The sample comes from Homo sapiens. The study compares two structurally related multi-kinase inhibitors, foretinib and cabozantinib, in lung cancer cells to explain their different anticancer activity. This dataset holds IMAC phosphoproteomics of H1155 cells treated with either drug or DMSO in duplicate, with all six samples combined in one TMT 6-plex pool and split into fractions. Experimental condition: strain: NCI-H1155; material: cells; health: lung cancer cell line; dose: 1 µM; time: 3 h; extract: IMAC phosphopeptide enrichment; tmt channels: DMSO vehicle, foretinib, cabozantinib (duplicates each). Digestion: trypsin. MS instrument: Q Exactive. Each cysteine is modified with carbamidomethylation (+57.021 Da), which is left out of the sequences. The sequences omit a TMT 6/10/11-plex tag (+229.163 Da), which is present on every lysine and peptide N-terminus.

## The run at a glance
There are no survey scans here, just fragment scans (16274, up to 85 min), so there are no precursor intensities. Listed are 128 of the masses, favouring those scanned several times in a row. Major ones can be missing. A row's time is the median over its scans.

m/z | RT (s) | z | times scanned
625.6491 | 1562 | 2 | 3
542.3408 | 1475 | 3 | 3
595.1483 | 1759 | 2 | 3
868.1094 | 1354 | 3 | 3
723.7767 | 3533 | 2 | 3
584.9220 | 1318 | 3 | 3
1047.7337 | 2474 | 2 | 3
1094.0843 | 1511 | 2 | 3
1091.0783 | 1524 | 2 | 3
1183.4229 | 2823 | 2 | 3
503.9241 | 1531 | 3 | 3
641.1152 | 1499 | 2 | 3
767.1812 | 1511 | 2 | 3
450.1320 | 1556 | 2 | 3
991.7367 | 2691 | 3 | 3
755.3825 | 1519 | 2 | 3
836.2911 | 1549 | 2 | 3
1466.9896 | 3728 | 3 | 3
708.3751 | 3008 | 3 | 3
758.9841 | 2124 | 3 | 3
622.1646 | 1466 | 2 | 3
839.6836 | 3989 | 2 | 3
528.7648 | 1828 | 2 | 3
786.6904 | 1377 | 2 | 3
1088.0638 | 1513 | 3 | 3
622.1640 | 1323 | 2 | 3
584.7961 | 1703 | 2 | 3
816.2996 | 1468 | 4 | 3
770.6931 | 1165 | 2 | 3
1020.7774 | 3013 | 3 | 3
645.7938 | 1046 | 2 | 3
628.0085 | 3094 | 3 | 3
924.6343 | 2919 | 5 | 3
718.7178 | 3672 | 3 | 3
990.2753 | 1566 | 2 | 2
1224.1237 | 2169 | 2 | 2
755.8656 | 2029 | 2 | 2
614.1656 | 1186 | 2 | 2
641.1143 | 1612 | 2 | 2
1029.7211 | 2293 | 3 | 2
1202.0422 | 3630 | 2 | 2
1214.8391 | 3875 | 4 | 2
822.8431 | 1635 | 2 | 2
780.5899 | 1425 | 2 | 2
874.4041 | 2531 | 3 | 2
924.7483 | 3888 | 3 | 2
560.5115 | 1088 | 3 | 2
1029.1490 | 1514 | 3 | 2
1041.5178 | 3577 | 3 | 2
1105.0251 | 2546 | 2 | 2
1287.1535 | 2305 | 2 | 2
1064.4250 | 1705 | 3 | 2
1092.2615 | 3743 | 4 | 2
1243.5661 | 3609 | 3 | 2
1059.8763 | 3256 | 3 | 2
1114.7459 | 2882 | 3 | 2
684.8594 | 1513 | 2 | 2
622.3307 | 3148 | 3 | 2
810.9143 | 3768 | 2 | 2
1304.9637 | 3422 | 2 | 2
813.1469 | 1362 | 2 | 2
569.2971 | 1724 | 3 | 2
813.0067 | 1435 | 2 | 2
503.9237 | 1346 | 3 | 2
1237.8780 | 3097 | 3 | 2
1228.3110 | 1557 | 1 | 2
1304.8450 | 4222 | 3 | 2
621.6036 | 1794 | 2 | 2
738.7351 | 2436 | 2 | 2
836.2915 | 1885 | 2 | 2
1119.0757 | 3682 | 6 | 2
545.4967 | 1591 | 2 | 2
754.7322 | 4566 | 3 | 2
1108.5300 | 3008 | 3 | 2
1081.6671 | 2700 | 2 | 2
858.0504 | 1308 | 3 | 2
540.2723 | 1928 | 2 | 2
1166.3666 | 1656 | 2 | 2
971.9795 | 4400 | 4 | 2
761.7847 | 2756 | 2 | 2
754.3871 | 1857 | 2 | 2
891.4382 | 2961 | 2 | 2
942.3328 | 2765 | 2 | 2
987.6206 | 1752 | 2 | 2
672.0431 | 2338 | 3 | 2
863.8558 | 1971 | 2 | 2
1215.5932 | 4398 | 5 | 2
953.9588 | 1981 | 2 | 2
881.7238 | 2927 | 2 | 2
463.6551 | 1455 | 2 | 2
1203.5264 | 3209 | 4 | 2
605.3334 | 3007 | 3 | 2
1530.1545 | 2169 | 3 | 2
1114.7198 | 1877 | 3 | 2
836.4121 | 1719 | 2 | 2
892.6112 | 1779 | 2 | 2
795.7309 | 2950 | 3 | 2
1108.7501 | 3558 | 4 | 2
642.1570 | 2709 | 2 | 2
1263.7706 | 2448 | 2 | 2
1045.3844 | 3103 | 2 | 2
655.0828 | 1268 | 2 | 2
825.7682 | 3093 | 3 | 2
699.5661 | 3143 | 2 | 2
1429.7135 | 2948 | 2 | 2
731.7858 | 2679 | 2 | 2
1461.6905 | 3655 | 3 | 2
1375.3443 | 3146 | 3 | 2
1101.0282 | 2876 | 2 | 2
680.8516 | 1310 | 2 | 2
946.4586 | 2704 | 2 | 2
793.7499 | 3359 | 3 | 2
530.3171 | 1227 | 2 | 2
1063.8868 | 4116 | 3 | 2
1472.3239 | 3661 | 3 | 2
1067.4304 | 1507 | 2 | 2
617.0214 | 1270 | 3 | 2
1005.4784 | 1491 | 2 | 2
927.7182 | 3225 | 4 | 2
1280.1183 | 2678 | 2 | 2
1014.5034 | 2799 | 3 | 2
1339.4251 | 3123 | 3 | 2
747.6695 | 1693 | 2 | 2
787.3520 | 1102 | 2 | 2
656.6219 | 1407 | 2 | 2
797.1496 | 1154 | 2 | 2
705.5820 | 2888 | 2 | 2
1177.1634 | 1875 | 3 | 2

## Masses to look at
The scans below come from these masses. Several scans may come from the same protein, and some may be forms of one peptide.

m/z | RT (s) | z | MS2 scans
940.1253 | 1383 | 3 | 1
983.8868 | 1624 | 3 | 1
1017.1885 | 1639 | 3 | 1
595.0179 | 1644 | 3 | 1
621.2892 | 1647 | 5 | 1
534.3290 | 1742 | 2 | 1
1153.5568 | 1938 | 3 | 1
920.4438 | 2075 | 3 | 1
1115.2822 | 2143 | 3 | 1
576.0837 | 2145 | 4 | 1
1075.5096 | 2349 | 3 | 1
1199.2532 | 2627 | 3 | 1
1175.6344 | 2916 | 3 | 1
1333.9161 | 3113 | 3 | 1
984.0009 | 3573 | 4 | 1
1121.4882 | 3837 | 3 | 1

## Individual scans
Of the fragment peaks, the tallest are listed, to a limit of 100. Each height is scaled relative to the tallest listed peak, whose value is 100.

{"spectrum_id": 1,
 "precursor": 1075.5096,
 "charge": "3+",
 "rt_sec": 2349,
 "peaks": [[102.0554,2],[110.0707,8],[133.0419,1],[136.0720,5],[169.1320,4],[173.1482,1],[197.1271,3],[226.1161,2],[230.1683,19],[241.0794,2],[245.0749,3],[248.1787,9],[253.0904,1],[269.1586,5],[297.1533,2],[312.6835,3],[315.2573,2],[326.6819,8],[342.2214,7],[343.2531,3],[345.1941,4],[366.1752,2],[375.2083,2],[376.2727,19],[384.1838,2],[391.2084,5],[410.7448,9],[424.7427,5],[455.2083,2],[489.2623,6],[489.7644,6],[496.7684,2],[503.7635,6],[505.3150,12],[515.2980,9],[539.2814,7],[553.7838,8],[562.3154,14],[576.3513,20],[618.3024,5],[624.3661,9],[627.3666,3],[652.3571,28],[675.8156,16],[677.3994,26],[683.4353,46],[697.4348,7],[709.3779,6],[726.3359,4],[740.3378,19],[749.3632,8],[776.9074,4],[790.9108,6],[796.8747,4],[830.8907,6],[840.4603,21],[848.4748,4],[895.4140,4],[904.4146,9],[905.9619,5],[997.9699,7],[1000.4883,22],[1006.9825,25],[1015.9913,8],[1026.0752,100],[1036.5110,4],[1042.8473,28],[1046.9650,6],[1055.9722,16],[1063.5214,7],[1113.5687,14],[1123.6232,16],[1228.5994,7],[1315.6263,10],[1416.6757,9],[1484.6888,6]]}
Potential peptides:
1. ITRT[+79.9663]PQASTYSYETSDLCYTAEK at M+1 0.85
2. IT[+79.9663]RTPQASTYSYETSDLCYTAEK at M+1 0.15
Localization is not certain.
From: Microtubule-associated protein 1B (MAP1B, P46821)
Ions assigned, assuming the first: b4-H3PO4 at 683.4353 | y4 at 677.3994 | b16-H3PO4^2 at 1006.9825 | y6 at 1000.4883 | y5 at 840.4603 | y3 at 576.3513 | y1 at 376.2727 | cleaved tag at 230.1683 | b16^2 at 1055.9722 | y7 at 1113.5687 | y2 at 505.3150 | y9 at 1315.6263 | y10 at 1416.6757 | b13^2 at 904.4146 | b11-H2O^2 at 749.3632 | y8 at 1228.5994 | b4-H3PO4^2 at 342.2214 | b7^2 at 539.2814 | b17-H3PO4^2 at 1063.5214 | b11-H3PO4^2 at 709.3779 | b6^2 at 503.7635 | b12-H3PO4^2 at 790.9108 | b12-H2O^2 at 830.8907 | b16-H2O^2 at 1046.9650 | immonium Y at 136.0720 | b4^2 at 391.2084 | b14-H3PO4^2 at 905.9619 | b13-H2O^2 at 895.4140 | b1 at 343.2531 | internal PQ at 226.1161 | internal PQA at 297.1533 | internal PQAS at 384.1838 | immonium E at 102.0554 | a1 at 315.2573 | immonium C(cam) at 133.0419

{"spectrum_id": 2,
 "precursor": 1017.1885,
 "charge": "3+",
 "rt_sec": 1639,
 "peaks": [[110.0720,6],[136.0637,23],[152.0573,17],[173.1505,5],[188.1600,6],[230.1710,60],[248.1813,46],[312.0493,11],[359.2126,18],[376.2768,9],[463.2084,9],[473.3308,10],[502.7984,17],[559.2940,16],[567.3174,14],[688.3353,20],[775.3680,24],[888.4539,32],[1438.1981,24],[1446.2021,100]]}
Potential peptides:
1. EAEESLQQQQQEQEEALKQCR at M+2 0.80
From: GRIP1-associated protein 1 (GRIPAP1, Q4V328), if the peptide is right
Ions assigned: cleaved tag at 230.1710 | b6 at 888.4539 | b5 at 775.3680 | b4 at 688.3353 | b1 at 359.2126 | y6^2 at 502.7984 | b3 at 559.2940 | y7^2 at 567.3174 | y3 at 463.2084

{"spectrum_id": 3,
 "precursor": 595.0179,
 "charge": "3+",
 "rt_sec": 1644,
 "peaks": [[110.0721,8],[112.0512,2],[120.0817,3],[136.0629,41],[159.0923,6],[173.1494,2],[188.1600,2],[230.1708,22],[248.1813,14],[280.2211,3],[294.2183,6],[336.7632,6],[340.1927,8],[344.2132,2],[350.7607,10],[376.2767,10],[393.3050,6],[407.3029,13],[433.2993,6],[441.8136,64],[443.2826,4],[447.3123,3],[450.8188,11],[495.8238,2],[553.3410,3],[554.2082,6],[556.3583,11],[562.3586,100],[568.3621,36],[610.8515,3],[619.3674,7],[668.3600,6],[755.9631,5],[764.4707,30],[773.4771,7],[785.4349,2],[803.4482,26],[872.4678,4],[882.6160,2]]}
Potential peptides:
1. KLLS[+79.9663]PSNEK 0.99
From: Ubiquitin carboxyl-terminal hydrolase 10 (USP10, Q14694)
Ions assigned: prec-H3PO4^3 at 562.3586 | b4-H3PO4^2 at 441.8136 | y5 at 803.4482 | cleaved tag at 230.1708 | b3^2 at 407.3029 | b2^2 at 350.7607 | y1 at 376.2767 | y3 at 619.3674 | b1^2 at 294.2183 | y6-H3PO4 at 872.4678 | b4-H3PO4 at 882.6160 | y5-H2O at 785.4349

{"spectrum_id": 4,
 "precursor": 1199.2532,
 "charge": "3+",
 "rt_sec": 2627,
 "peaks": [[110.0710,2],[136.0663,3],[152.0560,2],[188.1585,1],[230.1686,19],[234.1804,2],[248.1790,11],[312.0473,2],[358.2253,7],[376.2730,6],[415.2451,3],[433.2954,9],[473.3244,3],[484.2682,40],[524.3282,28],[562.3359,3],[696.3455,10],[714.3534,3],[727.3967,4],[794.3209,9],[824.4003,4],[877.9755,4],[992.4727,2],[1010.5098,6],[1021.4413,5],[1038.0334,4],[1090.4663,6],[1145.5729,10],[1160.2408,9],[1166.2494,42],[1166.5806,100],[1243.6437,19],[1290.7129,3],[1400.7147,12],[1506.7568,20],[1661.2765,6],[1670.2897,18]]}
Potential peptides:
1. QGS[+79.9663]PDQVSPVSEMTSTSLYQDKQEGK at M+2 0.99
From: Microtubule-associated protein 1B (MAP1B, P46821)
Ions assigned: b3-H3PO4 at 484.2682 | y5^2 at 524.3282 | y23^2 at 1506.7568 | y18^2 at 1243.6437 | cleaved tag at 230.1686 | y21^2 at 1400.7147 | y16^2 at 1145.5729 | b5-H3PO4 at 696.3455 | y2 at 433.2954 | b5 at 794.3209 | b1 at 358.2253 | y1 at 376.2730 | b8-H3PO4 at 1010.5098 | b8-H2O at 1090.4663 | b7 at 1021.4413 | y11^2 at 877.9755 | b6-H3PO4 at 824.4003 | y8^2 at 727.3967 | y3 at 562.3359 | y7 at 1290.7129 | b2 at 415.2451

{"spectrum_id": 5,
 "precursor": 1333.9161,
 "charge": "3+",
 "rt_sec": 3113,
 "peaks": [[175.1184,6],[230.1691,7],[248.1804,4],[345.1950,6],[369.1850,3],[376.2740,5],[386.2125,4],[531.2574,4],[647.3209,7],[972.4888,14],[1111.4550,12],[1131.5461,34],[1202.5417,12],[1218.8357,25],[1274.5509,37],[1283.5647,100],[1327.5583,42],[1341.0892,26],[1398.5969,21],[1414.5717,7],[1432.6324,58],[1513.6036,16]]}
Potential peptides:
1. DGEGRIDDDDDERENFEITDWDLQNEFNPNR at M+2 0.90
From: Tuftelin-interacting protein 11 (TFIP11, Q9UBB9)
Ions assigned: b20-H2O^2 at 1274.5509 | y9 at 1131.5461 | y21^2 at 1341.0892 | y22^2 at 1398.5969 | b7 at 972.4888 | b9 at 1202.5417 | b11-H2O at 1414.5717 | cleaved tag at 230.1691 | y5 at 647.3209 | b1 at 345.1950 | y1 at 175.1184 | y3 at 386.2125 | b3 at 531.2574 | y3-NH3 at 369.1850

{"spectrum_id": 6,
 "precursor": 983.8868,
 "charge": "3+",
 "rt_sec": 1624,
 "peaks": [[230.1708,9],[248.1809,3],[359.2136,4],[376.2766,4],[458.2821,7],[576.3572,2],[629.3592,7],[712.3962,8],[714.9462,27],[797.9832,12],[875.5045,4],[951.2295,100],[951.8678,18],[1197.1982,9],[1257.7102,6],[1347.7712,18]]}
Potential peptides:
1. EVPSKEEPS[+79.9663]PVKAEVAEK 0.90
From: Microtubule-associated protein 1B (MAP1B, P46821)
Ions assigned: prec-H3PO4^3 at 951.2295 | y9^2 at 714.9462 | y11-H3PO4^2 at 797.9832 | cleaved tag at 230.1708 | b9-H3PO4^2 at 712.3962 | b7^2 at 629.3592 | b2 at 458.2821 | b7 at 1257.7102 | y6 at 875.5045 | b1 at 359.2136 | y1 at 376.2766 | y3 at 576.3572

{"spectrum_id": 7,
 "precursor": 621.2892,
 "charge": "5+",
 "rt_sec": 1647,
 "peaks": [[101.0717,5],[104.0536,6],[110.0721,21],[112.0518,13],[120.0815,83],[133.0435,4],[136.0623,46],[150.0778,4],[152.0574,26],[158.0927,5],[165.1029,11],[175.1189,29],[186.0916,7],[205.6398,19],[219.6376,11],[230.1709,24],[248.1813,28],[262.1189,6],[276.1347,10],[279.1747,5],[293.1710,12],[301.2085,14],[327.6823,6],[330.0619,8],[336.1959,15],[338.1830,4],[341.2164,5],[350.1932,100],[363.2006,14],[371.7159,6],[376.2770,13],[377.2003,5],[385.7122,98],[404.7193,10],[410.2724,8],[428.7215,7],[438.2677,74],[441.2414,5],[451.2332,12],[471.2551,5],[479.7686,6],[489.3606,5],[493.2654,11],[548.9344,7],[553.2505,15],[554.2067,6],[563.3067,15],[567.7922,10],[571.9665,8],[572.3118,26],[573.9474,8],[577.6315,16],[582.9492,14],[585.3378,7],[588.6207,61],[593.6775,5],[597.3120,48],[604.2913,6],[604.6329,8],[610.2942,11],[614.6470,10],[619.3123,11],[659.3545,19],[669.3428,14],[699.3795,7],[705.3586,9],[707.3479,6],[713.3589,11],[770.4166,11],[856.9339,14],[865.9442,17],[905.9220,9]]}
Potential peptides:
1. AHFNAMFQPSS[+79.9663]PTRRPGFS[+79.9663]PTSHR 0.50
2. AHFNAMFQPS[+79.9663]SPTRRPGFS[+79.9663]PTSHR 0.15
3. AHFNAMFQPS[+79.9663]S[+79.9663]PTRRPGFSPTSHR 0.10
4. AHFNAMFQPSSPT[+79.9663]RRPGFS[+79.9663]PTSHR 0.10
Localization is not certain.
From: General transcription factor 3C polypeptide 2 (GTF3C2, Q8WUA4), if the peptide is right
Ions assigned, assuming the first: b4^2 at 350.1932 | b5^2 at 385.7122 | immonium F at 120.0815 | b2 at 438.2677 | y5 at 597.3120 | y1 at 175.1189 | cleaved tag at 230.1709 | immonium H at 110.0721 | b1 at 301.2085 | b6^2 at 451.2332 | b3^2 at 293.1710 | b2^2 at 219.6376 | b5 at 770.4166 | internal FQ at 276.1347 | a2 at 410.2724 | b3 at 585.3378 | b4 at 699.3795 | internal FN at 262.1189 | immonium M at 104.0536 | b5-NH3^2 at 377.2003 | y1-NH3 at 158.0927 | immonium Q at 101.0717

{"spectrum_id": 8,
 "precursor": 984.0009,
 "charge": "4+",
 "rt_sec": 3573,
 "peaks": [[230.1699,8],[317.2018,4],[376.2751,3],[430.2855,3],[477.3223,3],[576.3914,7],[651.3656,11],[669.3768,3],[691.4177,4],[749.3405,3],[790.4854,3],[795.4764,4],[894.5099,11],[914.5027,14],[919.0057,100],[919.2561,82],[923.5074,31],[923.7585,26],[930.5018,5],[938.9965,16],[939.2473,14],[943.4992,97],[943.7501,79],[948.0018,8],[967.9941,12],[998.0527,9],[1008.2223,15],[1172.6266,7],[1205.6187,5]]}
Potential peptides:
1. SLM[+15.9949]S[+79.9663]S[+79.9663]PEDLTKDFEELKAEEVDVTK 0.65
2. SLM[+15.9949]SS[+79.9663]PEDLT[+79.9663]KDFEELKAEEVDVTK 0.15
3. SLM[+15.9949]S[+79.9663]SPEDLT[+79.9663]KDFEELKAEEVDVTK 0.05
Localization is not certain.
From: Microtubule-associated protein 1B (MAP1B, P46821)
Ions assigned, assuming the first: y20^3 at 1008.2223 | prec-CH4SO^4 at 967.9941 | y17^3 at 894.5099 | y13^2 at 998.0527 | cleaved tag at 230.1699 | y3 at 576.3914 | y10^2 at 795.4764 | y4 at 691.4177 | b1 at 317.2018 | y2 at 477.3223 | y5 at 790.4854 | y1 at 376.2751 | b2 at 430.2855

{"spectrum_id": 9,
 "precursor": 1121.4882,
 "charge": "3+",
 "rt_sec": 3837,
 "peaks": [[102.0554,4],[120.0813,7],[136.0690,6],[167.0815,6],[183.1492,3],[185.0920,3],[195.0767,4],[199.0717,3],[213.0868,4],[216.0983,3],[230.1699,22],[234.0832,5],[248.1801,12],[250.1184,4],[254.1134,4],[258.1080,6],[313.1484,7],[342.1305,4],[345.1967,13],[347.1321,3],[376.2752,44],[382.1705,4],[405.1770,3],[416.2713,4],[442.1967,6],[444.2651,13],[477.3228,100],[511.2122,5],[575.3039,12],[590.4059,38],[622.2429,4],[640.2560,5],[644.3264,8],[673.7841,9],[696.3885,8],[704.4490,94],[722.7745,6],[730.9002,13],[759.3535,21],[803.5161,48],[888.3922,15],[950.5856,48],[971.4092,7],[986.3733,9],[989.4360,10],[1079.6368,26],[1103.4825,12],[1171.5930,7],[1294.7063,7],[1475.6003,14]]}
Potential peptides:
1. DVMS[+79.9663]DETNNEETES[+79.9663]PSQEFVNITK at M+1 0.98
From: Microtubule-associated protein 1B (MAP1B, P46821)
Ions assigned: y2 at 477.3228 | y4 at 704.4490 | y5 at 803.5161 | y6 at 950.5856 | y1 at 376.2752 | y3 at 590.4059 | y7 at 1079.6368 | cleaved tag at 230.1699 | b5-H3PO4 at 759.3535 | b6-H3PO4 at 888.3922 | b11-H3PO4 at 1475.6003 | b2 at 444.2651 | b1 at 345.1967 | y11-H3PO4^2 at 730.9002 | b8-H3PO4 at 1103.4825 | b3 at 575.3039 | b7-H3PO4 at 989.4360 | b6 at 986.3733 | y10^2 at 696.3885 | b4-H3PO4 at 644.3264 | internal PSQ at 313.1484 | immonium F at 120.0813 | internal PS-H2O at 167.0815 | internal QE at 258.1080 | a2 at 416.2713 | immonium E at 102.0554 | internal TN at 216.0983 | internal QEF at 405.1770 | internal PS at 185.0920

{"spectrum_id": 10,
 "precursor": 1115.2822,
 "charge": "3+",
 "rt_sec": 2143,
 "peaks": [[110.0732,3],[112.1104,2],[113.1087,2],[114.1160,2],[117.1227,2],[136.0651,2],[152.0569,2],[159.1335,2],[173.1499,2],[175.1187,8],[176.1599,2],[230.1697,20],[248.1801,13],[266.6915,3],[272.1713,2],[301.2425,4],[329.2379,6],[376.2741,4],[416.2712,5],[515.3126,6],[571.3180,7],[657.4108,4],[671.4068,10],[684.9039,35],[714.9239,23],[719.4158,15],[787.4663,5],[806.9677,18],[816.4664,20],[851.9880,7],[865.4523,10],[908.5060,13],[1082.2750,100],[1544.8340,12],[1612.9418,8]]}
Potential peptides:
1. VSPSKSPSLSPSPPS[+79.9663]PLEKTPLGER at M+2 0.85
From: Microtubule-associated protein 1B (MAP1B, P46821)
Ions assigned: y10^2 at 684.9039 | b10^2 at 714.9239 | cleaved tag at 230.1697 | y13-H3PO4^2 at 816.4664 | b12^2 at 806.9677 | y11-H3PO4^2 at 719.4158 | y15-H3PO4^2 at 908.5060 | b9^2 at 671.4068 | y13^2 at 865.4523 | b12 at 1612.9418 | y1 at 175.1187 | y5 at 571.3180 | b1 at 329.2379 | y7^2 at 515.3126 | b2 at 416.2712 | a1 at 301.2425

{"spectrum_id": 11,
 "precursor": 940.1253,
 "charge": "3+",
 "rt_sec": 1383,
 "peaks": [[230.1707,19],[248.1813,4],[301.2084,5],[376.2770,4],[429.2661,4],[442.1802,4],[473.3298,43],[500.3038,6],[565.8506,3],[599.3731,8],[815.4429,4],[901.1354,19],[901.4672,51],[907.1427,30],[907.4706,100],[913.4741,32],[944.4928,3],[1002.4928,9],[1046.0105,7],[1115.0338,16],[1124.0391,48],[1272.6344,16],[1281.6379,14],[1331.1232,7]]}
Potential peptides:
1. AQAVSEEEEEEEGKSSS[+79.9663]PK at M+1 0.90
2. AQAVSEEEEEEEGKSS[+79.9663]SPK at M+1 0.05
Localization is not certain.
From: ATP-dependent RNA helicase DDX24 (DDX24, Q9GZR7)
Ions assigned, assuming the first: prec-H3PO4^3 13C at 907.4706 | b17-H3PO4^2 at 1124.0391 | y2 at 473.3298 | prec-H3PO4^3 at 907.1427 | cleaved tag at 230.1707 | b14^2 at 1002.4928 | b4 at 599.3731 | b15^2 at 1046.0105 | b3 at 500.3038 | b1 at 301.2084 | b2 at 429.2661 | y1 at 376.2770 | b6 at 815.4429 | y7-H3PO4^2 at 565.8506 | b7 at 944.4928

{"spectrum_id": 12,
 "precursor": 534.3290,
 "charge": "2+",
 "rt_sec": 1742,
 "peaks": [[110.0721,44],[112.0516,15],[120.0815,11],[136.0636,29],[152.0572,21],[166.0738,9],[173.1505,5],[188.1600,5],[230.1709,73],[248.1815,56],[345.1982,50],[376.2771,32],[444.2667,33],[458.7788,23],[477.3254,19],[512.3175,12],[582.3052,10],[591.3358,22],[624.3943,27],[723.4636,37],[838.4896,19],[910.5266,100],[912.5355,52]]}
Potential peptides:
1. DGLPALPR 0.60
From: Isoform 2 of Leukemia inhibitory factor (LIF, P15018-2), if the peptide is right
Ions assigned: cleaved tag at 230.1709 | b1 at 345.1982 | y7 at 723.4636

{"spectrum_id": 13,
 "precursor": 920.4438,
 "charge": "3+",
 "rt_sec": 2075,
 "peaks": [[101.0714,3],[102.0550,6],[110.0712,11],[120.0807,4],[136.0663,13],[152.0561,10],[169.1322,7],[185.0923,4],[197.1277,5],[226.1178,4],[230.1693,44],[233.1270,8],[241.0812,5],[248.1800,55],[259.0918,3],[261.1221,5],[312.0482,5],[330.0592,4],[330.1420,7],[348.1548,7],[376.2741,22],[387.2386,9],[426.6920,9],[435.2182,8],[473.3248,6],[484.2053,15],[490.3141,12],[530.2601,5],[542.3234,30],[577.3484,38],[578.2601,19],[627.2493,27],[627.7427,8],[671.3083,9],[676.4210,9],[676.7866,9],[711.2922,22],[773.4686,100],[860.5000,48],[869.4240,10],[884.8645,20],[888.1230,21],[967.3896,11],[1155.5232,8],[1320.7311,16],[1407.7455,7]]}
Potential peptides:
1. RSS[+79.9663]PDDGNDVSPYSLSPVSNK 0.80
2. RS[+79.9663]SPDDGNDVSPYSLSPVSNK 0.20
Localization is not certain.
From: Fizzy-related protein homolog (FZR1, Q9UM11)
Ions assigned, assuming the first: y5 at 773.4686 | y6 at 860.5000 | cleaved tag at 230.1693 | y3 at 577.3484 | b3-H3PO4 at 542.3234 | b9^2 at 627.2493 | b11-H2O^2 at 711.2922 | y1 at 376.2741 | b14-H2O^2 at 884.8645 | b9-H3PO4^2 at 578.2601 | y10 at 1320.7311 | b6^2 at 484.2053 | y2 at 490.3141 | b6-H3PO4 at 869.4240 | y4 at 676.4210 | b10^2 at 676.7866 | b11-H3PO4^2 at 671.3083 | b5^2 at 426.6920 | y5^2 at 387.2386 | b9-H3PO4 at 1155.5232 | b6-H3PO4^2 at 435.2182 | internal PY-CO at 233.1270 | internal SPY at 348.1548 | internal PV-CO at 169.1322 | internal SPY-H2O at 330.1420 | internal PY at 261.1221 | internal PV at 197.1277 | internal SP at 185.0923

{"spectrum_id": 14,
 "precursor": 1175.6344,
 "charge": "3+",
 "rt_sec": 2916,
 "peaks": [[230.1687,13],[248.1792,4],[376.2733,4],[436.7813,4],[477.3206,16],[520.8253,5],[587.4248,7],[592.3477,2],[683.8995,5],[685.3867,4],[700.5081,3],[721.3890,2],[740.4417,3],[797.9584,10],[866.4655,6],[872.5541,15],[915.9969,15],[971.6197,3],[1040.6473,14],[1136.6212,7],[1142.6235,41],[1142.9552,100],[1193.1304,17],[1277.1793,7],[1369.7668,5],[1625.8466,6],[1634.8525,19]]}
Potential peptides:
1. KLGDVS[+79.9663]PTQIDVSQFGSFKEDTK at M+2 0.99
From: Microtubule-associated protein 1B (MAP1B, P46821)
Ions assigned: y17^2 at 1193.1304 | y2 at 477.3206 | y12^2 at 915.9969 | b4 at 872.5541 | b6-H3PO4 at 1040.6473 | cleaved tag at 230.1687 | b11-H3PO4^2 at 797.9584 | b1 at 587.4248 | y19-H3PO4^2 at 1277.1793 | y11^2 at 866.4655 | y8 at 1369.7668 | b6-H3PO4^2 at 520.8253 | b9-H3PO4^2 at 683.8995 | y1 at 376.2733 | y8^2 at 685.3867 | b4^2 at 436.7813 | b2 at 700.5081 | b5 at 971.6197 | b10-H3PO4^2 at 740.4417 | y3 at 592.3477 | y4 at 721.3890

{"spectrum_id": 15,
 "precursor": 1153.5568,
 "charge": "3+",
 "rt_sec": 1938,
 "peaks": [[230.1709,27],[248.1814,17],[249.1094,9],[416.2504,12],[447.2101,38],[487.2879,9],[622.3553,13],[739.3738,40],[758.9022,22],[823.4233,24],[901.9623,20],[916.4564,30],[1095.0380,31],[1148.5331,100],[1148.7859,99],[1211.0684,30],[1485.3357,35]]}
Potential peptides: unidentified

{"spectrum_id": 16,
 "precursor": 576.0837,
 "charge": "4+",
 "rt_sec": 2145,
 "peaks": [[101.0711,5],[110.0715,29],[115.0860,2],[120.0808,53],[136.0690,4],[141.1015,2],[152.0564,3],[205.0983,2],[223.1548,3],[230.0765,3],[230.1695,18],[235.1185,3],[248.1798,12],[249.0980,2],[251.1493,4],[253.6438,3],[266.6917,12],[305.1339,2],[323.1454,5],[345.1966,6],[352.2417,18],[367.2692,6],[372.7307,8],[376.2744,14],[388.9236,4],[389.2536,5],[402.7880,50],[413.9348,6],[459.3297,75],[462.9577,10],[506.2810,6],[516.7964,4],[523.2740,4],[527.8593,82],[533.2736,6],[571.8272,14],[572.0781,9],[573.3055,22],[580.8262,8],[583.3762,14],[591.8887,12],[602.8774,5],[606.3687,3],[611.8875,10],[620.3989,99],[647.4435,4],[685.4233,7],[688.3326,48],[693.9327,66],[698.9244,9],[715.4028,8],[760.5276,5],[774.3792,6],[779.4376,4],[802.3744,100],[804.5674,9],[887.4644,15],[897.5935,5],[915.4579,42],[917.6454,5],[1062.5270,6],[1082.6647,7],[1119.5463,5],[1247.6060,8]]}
Potential peptides:
1. DLDDNLFGQHLAKK 0.99
From: Torsin-1A (TOR1A, O14656)
Ions assigned: b5 at 802.3744 | y7^2 at 620.3989 | y5^2 at 527.8593 | y4^2 at 459.3297 | y8^2 at 693.9327 | immonium F at 120.0808 | y3^2 at 402.7880 | b4 at 688.3326 | b6 at 915.4579 | immonium H at 110.0715 | b3 at 573.3055 | cleaved tag at 230.1695 | y5^3 at 352.2417 | a6 at 887.4644 | y6-NH3^2 at 583.3762 | prec-NH3^4 at 571.8272 | y1 at 376.2744 | y6^2 at 591.8887 | y7-NH3^2 at 611.8875 | y8^3 at 462.9577 | prec-NH3^4 13C at 572.0781 | y3 at 804.5674 | b9 at 1247.6060 | y8-NH3^2 at 685.4233 | b1 at 345.1966 | y7^3 at 413.9348 | b7 at 1062.5270 | a5 at 774.3792 | y2^2 at 367.2692 | y4 at 917.6454 | b8 at 1119.5463 | immonium Q at 101.0711 | internal GQH at 323.1454 | internal HL at 251.1493 | internal HL-CO at 223.1548 | internal DN at 230.0765 | internal FG at 205.0983

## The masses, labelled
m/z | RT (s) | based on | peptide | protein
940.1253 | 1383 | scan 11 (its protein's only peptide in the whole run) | AQAVSEEEEEEEGKSSS[+79.9663]PK at M+1 (site uncertain) | DDX24 (rests on one peptide)
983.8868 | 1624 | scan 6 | EVPSKEEPS[+79.9663]PVKAEVAEK | MAP1B
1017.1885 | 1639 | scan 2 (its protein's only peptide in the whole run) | EAEESLQQQQQEQEEALKQCR at M+2 (uncertain) | GRIPAP1, if the peptide is right (rests on one peptide)
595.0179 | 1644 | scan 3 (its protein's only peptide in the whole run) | KLLS[+79.9663]PSNEK | USP10 (rests on one peptide)
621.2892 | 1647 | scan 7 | AHFNAMFQPSS[+79.9663]PTRRPGFS[+79.9663]PTSHR (only a guess) | GTF3C2, if the peptide is right
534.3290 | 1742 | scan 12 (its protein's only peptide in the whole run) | DGLPALPR (uncertain) | LIF, if the peptide is right (rests on one peptide)
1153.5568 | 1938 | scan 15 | unassigned | -
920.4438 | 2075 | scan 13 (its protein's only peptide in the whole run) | RSS[+79.9663]PDDGNDVSPYSLSPVSNK (site uncertain) | FZR1 (rests on one peptide)
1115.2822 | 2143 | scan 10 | VSPSKSPSLSPSPPS[+79.9663]PLEKTPLGER at M+2 | MAP1B
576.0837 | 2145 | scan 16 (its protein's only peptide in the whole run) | DLDDNLFGQHLAKK | TOR1A (rests on one peptide)
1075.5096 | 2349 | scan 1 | ITRT[+79.9663]PQASTYSYETSDLCYTAEK at M+1 (site uncertain) | MAP1B
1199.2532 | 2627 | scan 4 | QGS[+79.9663]PDQVSPVSEMTSTSLYQDKQEGK at M+2 | MAP1B
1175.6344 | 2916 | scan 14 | KLGDVS[+79.9663]PTQIDVSQFGSFKEDTK at M+2 | MAP1B
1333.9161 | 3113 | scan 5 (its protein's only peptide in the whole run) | DGEGRIDDDDDERENFEITDWDLQNEFNPNR at M+2 | TFIP11 (rests on one peptide)
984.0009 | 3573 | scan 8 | SLM[+15.9949]S[+79.9663]S[+79.9663]PEDLTKDFEELKAEEVDVTK (site uncertain) | MAP1B
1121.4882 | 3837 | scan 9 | DVMS[+79.9663]DETNNEETES[+79.9663]PSQEFVNITK at M+1 | MAP1B

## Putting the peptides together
- Scans 1, 4, 6, 8, 9, 10 and 14: 7 peptides of Microtubule-associated protein 1B (MAP1B, P46821). These scans cover residues 606-623, 828-852, 1141-1164, 1251-1275, 1436-1461, 1496-1518 and 2048-2070 of its 2468 residues.